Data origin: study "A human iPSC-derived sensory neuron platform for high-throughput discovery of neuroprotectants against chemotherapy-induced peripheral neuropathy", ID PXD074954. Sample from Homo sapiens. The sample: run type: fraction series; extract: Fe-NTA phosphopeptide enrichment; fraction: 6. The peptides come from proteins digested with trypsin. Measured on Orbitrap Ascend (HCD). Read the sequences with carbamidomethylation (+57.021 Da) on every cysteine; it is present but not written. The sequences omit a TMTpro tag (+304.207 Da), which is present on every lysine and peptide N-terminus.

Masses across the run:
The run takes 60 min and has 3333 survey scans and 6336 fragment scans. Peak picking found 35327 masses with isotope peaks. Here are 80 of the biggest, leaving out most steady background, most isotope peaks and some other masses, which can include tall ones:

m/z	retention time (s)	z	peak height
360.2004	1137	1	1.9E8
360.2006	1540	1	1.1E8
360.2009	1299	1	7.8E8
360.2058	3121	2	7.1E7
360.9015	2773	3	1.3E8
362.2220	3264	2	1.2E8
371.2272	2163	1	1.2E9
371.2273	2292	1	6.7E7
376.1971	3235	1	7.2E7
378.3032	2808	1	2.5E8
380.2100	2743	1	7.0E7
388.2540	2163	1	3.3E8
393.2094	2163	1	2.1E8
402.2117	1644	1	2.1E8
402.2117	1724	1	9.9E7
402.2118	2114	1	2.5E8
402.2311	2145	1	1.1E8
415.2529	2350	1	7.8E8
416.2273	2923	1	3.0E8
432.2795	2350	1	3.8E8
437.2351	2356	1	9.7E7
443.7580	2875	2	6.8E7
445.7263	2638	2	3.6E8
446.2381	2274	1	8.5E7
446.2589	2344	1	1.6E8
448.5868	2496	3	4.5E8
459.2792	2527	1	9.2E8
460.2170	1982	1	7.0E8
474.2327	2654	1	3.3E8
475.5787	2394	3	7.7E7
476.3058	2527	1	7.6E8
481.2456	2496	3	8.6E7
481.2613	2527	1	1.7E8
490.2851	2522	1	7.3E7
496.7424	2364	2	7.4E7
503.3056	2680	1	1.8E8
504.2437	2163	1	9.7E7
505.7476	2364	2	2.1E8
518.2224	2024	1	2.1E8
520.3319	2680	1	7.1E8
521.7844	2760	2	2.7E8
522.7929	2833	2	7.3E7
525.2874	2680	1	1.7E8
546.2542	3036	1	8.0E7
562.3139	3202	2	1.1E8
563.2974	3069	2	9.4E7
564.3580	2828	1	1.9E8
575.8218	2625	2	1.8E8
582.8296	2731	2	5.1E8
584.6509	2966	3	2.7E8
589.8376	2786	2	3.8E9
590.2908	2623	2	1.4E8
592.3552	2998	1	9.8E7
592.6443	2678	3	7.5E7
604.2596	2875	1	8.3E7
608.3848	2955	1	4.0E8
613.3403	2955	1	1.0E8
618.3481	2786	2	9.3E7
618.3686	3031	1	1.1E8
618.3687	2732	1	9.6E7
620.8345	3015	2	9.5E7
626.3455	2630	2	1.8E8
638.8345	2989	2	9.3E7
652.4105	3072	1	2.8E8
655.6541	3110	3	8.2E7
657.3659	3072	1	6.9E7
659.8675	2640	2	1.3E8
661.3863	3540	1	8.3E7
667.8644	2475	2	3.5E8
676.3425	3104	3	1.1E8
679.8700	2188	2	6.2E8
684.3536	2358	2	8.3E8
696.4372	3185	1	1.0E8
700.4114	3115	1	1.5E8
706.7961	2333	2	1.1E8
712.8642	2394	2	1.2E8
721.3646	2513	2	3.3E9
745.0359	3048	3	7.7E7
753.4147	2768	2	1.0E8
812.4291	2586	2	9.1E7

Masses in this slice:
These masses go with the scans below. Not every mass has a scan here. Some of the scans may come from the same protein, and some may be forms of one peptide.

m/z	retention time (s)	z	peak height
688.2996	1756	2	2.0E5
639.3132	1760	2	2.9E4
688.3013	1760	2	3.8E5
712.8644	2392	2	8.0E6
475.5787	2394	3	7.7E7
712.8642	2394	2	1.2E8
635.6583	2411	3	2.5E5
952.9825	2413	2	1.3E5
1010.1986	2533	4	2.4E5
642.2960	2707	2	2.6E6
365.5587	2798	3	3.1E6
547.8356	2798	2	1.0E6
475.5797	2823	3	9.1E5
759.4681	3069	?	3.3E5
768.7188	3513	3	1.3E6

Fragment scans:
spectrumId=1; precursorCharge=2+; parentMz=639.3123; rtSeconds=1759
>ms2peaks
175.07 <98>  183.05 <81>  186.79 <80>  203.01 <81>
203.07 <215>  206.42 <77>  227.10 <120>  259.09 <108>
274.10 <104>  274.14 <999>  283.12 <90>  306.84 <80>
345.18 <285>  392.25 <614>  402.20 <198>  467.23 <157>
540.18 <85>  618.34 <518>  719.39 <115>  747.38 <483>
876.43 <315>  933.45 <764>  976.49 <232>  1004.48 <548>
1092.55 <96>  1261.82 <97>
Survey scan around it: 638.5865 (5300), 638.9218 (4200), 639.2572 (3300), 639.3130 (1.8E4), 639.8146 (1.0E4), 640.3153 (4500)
Peak assignments:
y2	175.07
y3	274.14
y4	345.18
y5	402.20
b1	392.25
b3	618.34
b4	747.38
b5	876.43
b6	933.45
b7	1004.48
a4	719.39
a7	976.49
int. PE	227.10
int. EE	259.09
Top candidate: SPEEEGAVS[-18.0106]S (prob. 45%); alternatively SPEEEGAVSS[-18.0106] (prob. 45%)
Same sequence; the site is what is uncertain.
Protein: Serine/arginine-rich splicing factor 2 (SRSF2, Q01130)

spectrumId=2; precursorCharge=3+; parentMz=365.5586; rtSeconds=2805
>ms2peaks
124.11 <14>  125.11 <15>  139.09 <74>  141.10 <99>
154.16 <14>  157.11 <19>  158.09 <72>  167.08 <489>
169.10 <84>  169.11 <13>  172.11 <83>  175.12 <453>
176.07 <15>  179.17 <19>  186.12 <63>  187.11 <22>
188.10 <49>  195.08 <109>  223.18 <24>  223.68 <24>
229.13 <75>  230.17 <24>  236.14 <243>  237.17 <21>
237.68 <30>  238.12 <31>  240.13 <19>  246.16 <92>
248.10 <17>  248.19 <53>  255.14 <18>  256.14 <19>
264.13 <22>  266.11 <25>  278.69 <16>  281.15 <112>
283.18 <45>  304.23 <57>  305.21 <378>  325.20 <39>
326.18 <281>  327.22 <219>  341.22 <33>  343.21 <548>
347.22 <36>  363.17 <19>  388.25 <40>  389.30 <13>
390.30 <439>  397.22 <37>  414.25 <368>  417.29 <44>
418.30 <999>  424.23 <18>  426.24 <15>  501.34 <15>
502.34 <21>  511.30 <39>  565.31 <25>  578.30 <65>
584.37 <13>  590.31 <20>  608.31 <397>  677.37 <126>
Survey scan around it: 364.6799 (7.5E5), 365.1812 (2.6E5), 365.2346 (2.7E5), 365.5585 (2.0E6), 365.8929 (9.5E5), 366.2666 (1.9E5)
Peak assignments:
y1	175.12
y2	246.16
y3	343.21
y3++	172.11
y4	414.25
y5	511.30
y7	677.37
b1	418.30
b3	584.37
y1-H2O	157.11
y1-NH3	158.09
y2-NH3	229.13
y3-H2O	325.20
y3-NH3	326.18
y4-NH3	397.22
a1	390.30
int. PS[-18.0106]-CO	139.09
int. PA-CO	141.10
int. PS[-18.0106]	167.08
int. PA	169.10
int. S[-18.0106]PA	238.12
int. APA	240.13
int. PS[-18.0106]P	264.13
intact tag	305.21
Top candidate: LPS[-18.0106]PAPAR (prob. 90%)
Protein: MICAL-like protein 2 (MICALL2, Q8IY33)

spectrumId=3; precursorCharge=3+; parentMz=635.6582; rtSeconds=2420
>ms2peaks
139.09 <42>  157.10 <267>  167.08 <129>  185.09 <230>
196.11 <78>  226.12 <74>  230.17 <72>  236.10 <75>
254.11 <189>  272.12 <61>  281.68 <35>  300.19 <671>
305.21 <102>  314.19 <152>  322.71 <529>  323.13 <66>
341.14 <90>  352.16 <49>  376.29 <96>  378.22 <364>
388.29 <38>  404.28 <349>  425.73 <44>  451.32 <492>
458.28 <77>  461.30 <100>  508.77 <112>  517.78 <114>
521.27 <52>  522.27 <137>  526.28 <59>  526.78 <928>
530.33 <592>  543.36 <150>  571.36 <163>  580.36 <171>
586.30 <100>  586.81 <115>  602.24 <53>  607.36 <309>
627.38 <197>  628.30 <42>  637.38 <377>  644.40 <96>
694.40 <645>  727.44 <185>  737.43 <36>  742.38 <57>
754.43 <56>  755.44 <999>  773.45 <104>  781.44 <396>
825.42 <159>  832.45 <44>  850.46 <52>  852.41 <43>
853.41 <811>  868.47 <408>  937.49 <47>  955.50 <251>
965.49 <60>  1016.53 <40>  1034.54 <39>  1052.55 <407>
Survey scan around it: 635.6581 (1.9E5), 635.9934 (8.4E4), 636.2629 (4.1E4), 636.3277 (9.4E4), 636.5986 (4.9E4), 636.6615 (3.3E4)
Peak assignments:
y1	451.32
y2	580.36
y3	637.38
y4	694.40
y5	781.44
y6	868.47
y7	955.50
y8	1052.55
y8++	526.78
b1	404.28
b2	461.30
b3	628.30
b5	853.41
y2-H2O++	281.68
y6-H2O	850.46
y6-H2O++	425.73
y7-H2O	937.49
y8-H2O	1034.54
y8-H2O++	517.78
b3-H3PO4	530.33
b4-H3PO4	627.38
b5-H3PO4	755.44
a1	376.29
a5	825.42
int. PS-CO	157.10
int. PS-H2O	167.08
int. PS	185.09
int. PQ	226.12
int. PSS-H2O	254.11
int. PSS	272.12
intact tag	305.21
Top candidate: VGS[+79.9663]PQPSSSGGEK (prob. 99%)
Protein: ATP-dependent DNA helicase Q4 (RECQL4, O94761)

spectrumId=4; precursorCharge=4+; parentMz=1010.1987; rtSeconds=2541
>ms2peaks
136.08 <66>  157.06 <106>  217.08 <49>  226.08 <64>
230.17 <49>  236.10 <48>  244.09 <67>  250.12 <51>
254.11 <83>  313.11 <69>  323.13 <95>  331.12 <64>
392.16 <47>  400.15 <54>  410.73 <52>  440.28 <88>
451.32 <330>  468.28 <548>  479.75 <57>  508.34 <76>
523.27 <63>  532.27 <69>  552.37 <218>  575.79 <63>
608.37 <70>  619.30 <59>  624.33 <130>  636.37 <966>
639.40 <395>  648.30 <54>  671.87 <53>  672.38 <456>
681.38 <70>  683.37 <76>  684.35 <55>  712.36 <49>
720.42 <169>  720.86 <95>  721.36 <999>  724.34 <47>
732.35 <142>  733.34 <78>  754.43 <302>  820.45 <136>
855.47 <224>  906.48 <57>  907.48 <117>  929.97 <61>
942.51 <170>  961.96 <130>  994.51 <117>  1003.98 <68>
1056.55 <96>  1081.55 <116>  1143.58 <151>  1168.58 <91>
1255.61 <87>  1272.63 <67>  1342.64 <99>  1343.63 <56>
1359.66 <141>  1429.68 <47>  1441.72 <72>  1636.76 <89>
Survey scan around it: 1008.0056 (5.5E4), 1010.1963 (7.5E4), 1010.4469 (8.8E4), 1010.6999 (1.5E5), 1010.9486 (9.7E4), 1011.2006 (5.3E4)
Peak assignments:
y1	451.32
y2	552.37
y3	639.40
y4	754.43
y5	855.47
y6	942.51
y7	1056.55
y8	1143.58
y9	1272.63
y10	1359.66
y12	1636.76
y16++	1003.98
b1	468.28
b3	636.37
b5	820.45
b6	907.48
b7	994.51
b8	1081.55
b9	1168.58
b10	1255.61
b11	1342.64
b12	1429.68
a1	440.28
a3	608.37
int. SE	217.08
int. ESN-H2O	313.11
int. ESN	331.12
int. PSSVNY	648.30
imm Y	136.08
Top candidate: YPAPSSSSSSSSSSSSSS[+79.9663]PSSVNYSESNSTDSTK (prob. 40%); alternatively YPAPSSSSSSSSSS[+79.9663]SSSSPSSVNYSESNSTDSTK (prob. 10%); alternatively YPAPSSSSSSSSSSS[+79.9663]SSSPSSVNYSESNSTDSTK (prob. 10%); alternatively YPAPSSSSSSSSSSSS[+79.9663]SSPSSVNYSESNSTDSTK (prob. 10%); alternatively anything else (prob. 30%)
Same sequence; the site is what is uncertain.
Protein: Ran-binding protein 10 (RANBP10, Q6VN20), if the peptide is right

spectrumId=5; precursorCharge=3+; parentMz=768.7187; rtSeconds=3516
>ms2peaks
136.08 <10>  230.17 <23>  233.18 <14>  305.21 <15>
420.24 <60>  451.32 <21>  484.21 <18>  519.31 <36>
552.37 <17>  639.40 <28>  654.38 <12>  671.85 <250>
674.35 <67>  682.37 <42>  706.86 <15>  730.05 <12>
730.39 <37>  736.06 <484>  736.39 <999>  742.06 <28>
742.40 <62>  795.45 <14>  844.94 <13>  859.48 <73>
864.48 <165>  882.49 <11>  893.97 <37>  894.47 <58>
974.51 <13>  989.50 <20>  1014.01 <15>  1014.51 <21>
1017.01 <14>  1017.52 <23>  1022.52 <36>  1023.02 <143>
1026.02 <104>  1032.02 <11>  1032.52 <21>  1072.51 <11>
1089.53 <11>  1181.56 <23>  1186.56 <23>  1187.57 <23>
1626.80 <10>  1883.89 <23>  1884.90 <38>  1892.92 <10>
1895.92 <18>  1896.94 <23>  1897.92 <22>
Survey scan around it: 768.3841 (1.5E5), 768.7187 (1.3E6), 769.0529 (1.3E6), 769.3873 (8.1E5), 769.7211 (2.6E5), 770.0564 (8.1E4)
Peak assignments:
y1	451.32
y2	552.37
y3	639.40
y5	859.48
y6	974.51
y7	1089.53
y9++	671.85
y13	1884.90
b1	420.24
b2	519.31
b3	682.37
b4	795.45
y7-NH3	1072.51
y13-H3PO4++	893.97
b5-H3PO4	864.48
b9-H3PO4++	674.35
a3	654.38
prec-H3PO4+++	736.06
int. PRDD	484.21
imm Y	136.08
intact tag	305.21
prec-H3PO4+++ 13C	736.39
y13-H3PO4++ 13C	894.47
Top candidate: DVYLS[+79.9663]PRDDGYSTK (prob. 99%)
Protein: RNA-binding motif protein, X chromosome (RBMX, P38159) (or a close relative)

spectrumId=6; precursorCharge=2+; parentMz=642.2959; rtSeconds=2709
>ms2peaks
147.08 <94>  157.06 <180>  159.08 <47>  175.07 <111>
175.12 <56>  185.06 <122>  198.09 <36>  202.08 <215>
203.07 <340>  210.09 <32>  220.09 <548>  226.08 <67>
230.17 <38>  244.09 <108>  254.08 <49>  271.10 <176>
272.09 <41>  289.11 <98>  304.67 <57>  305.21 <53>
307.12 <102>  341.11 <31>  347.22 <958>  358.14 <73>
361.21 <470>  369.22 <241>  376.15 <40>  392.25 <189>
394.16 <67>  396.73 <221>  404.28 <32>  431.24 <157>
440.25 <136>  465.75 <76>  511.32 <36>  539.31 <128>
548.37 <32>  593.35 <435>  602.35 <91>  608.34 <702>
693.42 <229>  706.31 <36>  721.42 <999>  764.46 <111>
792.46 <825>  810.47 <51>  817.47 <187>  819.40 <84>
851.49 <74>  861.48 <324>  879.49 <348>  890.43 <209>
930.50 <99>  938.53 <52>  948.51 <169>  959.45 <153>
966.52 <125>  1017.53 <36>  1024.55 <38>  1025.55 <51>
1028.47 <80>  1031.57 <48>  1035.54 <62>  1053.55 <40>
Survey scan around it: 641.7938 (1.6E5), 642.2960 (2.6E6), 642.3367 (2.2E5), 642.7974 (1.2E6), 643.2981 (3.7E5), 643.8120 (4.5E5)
Peak assignments:
y2	220.09
y3	307.12
y4	394.16
b1	392.25
b2	539.31
b3	706.31
b4	819.40
b5	890.43
y2-H2O	202.08
y2-NH3	203.07
y3-H2O	289.11
y4-H2O	376.15
b3-H3PO4	608.34
b4-H3PO4	721.42
b5-H3PO4	792.46
b6-H3PO4	879.49
b6-H2O	959.45
b7-H3PO4	966.52
b8-H3PO4	1053.55
a2	511.32
int. SS-CO	147.08
int. SS-H2O	157.06
int. AS	159.08
int. SS	175.07
intact tag	305.21
Top candidate: SFS[+79.9663]LASSSN (prob. 99%)
Protein: Oxysterol-binding protein-related protein 11 (OSBPL11, Q9BXB4)

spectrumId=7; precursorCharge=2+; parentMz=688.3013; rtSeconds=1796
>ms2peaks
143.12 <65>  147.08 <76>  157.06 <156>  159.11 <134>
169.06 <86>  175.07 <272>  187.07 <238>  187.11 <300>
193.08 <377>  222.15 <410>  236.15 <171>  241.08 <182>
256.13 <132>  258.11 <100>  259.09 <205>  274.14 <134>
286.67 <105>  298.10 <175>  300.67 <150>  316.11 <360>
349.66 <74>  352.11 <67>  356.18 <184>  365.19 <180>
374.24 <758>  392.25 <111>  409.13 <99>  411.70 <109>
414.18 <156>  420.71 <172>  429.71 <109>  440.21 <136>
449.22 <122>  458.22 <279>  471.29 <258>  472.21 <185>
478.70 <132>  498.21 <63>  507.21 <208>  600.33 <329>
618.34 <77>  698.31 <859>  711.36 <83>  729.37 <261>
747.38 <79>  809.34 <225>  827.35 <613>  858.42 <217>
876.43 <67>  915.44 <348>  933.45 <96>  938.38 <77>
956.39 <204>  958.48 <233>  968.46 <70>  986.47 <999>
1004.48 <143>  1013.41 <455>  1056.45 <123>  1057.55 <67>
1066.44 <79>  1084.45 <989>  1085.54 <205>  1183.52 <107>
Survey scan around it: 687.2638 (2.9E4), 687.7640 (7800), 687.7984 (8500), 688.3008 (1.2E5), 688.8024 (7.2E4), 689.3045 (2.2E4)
Peak assignments:
y2	193.08
b1	472.21
b3	698.31
b4	827.35
b5	956.39
b6	1013.41
b7	1084.45
b8	1183.52
y2-H2O	175.07
y3-H2O	274.14
b2-H3PO4	471.29
b3-H3PO4	600.33
b4-H3PO4	729.37
b4-H2O	809.34
b5-H3PO4	858.42
b5-H2O	938.38
b6-H3PO4	915.44
b7-H3PO4	986.47
b7-H2O	1066.44
b8-H3PO4	1085.54
a7	1056.45
int. VS-CO	159.11
int. EG-H2O	169.06
int. EG	187.07
int. VS	187.11
int. EE-H2O	241.08
int. EGA	258.11
int. EE	259.09
int. EEG-H2O	298.10
int. EEG	316.11
Top candidate: S[+79.9663]PEEEGAVSS (prob. 99%)
Protein: Serine/arginine-rich splicing factor 2 (SRSF2, Q01130)

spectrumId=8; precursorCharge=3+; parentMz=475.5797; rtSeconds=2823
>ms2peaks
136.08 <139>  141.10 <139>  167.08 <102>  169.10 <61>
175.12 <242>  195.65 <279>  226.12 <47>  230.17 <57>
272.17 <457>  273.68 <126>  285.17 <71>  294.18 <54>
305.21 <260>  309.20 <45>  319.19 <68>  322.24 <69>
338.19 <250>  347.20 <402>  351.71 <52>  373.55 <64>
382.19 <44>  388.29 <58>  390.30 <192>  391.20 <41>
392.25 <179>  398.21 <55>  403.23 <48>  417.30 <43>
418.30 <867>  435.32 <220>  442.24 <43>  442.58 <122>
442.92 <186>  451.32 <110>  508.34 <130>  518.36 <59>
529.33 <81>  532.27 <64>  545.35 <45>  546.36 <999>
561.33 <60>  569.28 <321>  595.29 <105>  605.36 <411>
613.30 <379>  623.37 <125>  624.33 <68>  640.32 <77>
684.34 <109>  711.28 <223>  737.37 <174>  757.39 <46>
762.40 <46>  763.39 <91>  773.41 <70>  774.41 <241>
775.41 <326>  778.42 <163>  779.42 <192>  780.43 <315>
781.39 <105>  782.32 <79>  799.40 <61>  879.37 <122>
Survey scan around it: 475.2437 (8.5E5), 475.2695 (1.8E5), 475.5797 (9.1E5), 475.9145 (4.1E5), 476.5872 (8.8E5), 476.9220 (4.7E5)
Peak assignments:
y1	175.12
y2	272.17
y6	711.28
y7	782.32
y8	879.37
b1	418.30
b2	546.36
y4-H3PO4	442.24
y6-H3PO4	613.30
y7-H3PO4	684.34
y8-H3PO4	781.39
y8-H3PO4++	391.20
b2-NH3	529.33
a1	390.30
a2	518.36
prec-H3PO4+++	442.92
int. PAG	226.12
intact tag	305.21
Top candidate: IQPAGNTS[+79.9663]PR (prob. 90%); alternatively IQPAGNT[+79.9663]SPR (prob. 10%)
Same sequence; the site is what is uncertain.
Protein: Casein kinase I isoform epsilon (CSNK1E, P49674)

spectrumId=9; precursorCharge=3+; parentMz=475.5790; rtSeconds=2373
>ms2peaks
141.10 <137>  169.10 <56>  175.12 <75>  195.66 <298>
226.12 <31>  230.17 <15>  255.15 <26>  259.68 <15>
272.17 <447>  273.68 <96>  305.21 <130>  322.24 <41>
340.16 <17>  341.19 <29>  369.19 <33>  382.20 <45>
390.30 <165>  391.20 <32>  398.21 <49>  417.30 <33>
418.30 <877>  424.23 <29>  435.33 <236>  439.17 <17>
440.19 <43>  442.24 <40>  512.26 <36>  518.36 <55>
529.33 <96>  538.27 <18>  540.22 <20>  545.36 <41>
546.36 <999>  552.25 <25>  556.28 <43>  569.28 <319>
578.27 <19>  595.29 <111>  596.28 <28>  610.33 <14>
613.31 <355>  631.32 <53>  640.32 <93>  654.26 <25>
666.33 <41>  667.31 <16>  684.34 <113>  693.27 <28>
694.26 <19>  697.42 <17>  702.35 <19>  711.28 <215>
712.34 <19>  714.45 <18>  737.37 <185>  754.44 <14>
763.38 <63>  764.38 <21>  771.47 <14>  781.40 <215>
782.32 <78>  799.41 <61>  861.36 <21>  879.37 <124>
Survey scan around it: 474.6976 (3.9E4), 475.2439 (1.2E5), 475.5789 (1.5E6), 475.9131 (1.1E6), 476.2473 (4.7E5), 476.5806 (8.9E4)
Same precursor as scan 8, but 8 min earlier. Recurring here: scan 8's b1, b2, y1, y2, y6, y7 and y8.
Peak assignments:
y1	175.12
y2	272.17
y3	439.17
y4	540.22
y5	654.26
y6	711.28
y7	782.32
y8	879.37
y8++	440.19
b1	418.30
b2	546.36
b4	714.45
b5	771.47
y2-NH3	255.15
y3-H3PO4	341.19
y4-H3PO4	442.24
y5-H3PO4	556.28
y6-H3PO4	613.31
y6-H2O	693.27
y6-NH3	694.26
y7-H3PO4	684.34
y8-H3PO4	781.40
y8-H2O	861.36
y8-H3PO4++	391.20
b2-NH3	529.33
b4-NH3	697.42
b5-NH3	754.44
a1	390.30
a2	518.36
int. PA-CO	141.10
int. PA	169.10
int. QP	226.12
int. PAGN	340.16
intact tag	305.21
Top candidate: IQPAGNTS[+79.9663]PR (prob. 99%)
Protein: Casein kinase I isoform epsilon (CSNK1E, P49674)

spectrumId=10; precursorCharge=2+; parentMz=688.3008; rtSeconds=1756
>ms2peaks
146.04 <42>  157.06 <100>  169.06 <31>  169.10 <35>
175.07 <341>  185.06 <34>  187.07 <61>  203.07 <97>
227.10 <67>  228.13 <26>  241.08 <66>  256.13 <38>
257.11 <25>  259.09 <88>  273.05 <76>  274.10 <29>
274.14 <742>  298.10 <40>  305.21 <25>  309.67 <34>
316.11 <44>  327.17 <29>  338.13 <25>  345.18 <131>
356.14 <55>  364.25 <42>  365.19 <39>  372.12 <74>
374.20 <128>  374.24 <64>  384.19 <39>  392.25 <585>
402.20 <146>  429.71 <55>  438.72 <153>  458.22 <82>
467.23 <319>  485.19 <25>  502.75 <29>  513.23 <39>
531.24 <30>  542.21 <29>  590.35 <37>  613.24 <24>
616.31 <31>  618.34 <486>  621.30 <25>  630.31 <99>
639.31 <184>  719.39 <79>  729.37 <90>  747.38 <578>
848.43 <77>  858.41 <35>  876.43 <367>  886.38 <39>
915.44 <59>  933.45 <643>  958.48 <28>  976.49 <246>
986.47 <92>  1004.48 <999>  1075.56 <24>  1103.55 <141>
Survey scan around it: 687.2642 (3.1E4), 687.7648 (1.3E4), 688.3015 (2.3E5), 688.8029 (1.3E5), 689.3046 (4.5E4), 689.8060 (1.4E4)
Peak assignments:
y2	273.05
y3	372.12
b1	392.25
b3	618.34
b4	747.38
b5	876.43
b6	933.45
b7	1004.48
b8	1103.55
y2-H3PO4	175.07
y3-H3PO4	274.14
y4-H3PO4	345.18
y5-H3PO4	402.20
y6-H3PO4	531.24
y9-H3PO4	886.38
b4-H2O	729.37
b5-H2O	858.41
b6-H2O	915.44
b7-H2O	986.47
a1	364.25
a3	590.35
a4	719.39
a5	848.43
a7	976.49
a8	1075.56
prec-H3PO4++	639.31
int. EG-H2O	169.06
int. EG	187.07
int. PE	227.10
int. GAV	228.13
int. EE-H2O	241.08
int. EE	259.09
int. EEG-H2O	298.10
int. EEG	316.11
int. PEE-H2O	338.13
int. PEE	356.14
int. PEEE	485.19
int. PEEEG	542.21
int. PEEEGA	613.24
intact tag	305.21
Top candidate: SPEEEGAVS[+79.9663]S (prob. 50%); alternatively SPEEEGAVSS[+79.9663] (prob. 45%)
Same sequence; the site is what is uncertain.
Protein: Serine/arginine-rich splicing factor 2 (SRSF2, Q01130)

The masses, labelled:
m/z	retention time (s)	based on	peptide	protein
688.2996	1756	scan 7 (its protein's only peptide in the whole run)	S[+79.9663]PEEEGAVSS	SRSF2 (rests on one peptide)
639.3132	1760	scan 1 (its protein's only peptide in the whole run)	SPEEEGAVS[-18.0106]S (site uncertain)	SRSF2 (rests on one peptide)
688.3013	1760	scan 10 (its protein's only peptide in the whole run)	SPEEEGAVS[+79.9663]S (site uncertain)	SRSF2 (rests on one peptide)
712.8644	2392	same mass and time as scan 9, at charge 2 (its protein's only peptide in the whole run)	IQPAGNTS[+79.9663]PR	CSNK1E (rests on one peptide)
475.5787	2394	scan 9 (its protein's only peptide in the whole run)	IQPAGNTS[+79.9663]PR	CSNK1E (rests on one peptide)
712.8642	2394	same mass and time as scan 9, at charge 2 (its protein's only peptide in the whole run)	IQPAGNTS[+79.9663]PR	CSNK1E (rests on one peptide)
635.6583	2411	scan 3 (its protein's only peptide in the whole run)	VGS[+79.9663]PQPSSSGGEK	RECQL4 (rests on one peptide)
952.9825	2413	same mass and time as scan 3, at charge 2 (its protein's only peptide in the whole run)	VGS[+79.9663]PQPSSSGGEK	RECQL4 (rests on one peptide)
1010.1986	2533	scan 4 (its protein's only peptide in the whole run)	YPAPSSSSSSSSSSSSSS[+79.9663]PSSVNYSESNSTDSTK (only a guess)	RANBP10, if the peptide is right (rests on one peptide)
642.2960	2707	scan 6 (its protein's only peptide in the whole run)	SFS[+79.9663]LASSSN	OSBPL11 (rests on one peptide)
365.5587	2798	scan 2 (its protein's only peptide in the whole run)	LPS[-18.0106]PAPAR	MICALL2 (rests on one peptide)
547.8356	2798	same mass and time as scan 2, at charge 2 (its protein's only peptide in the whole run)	LPS[-18.0106]PAPAR	MICALL2 (rests on one peptide)
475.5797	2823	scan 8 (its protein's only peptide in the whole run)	IQPAGNTS[+79.9663]PR (site uncertain)	CSNK1E (rests on one peptide)
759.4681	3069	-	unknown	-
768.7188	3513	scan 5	DVYLS[+79.9663]PRDDGYSTK	RBMX (or a close relative)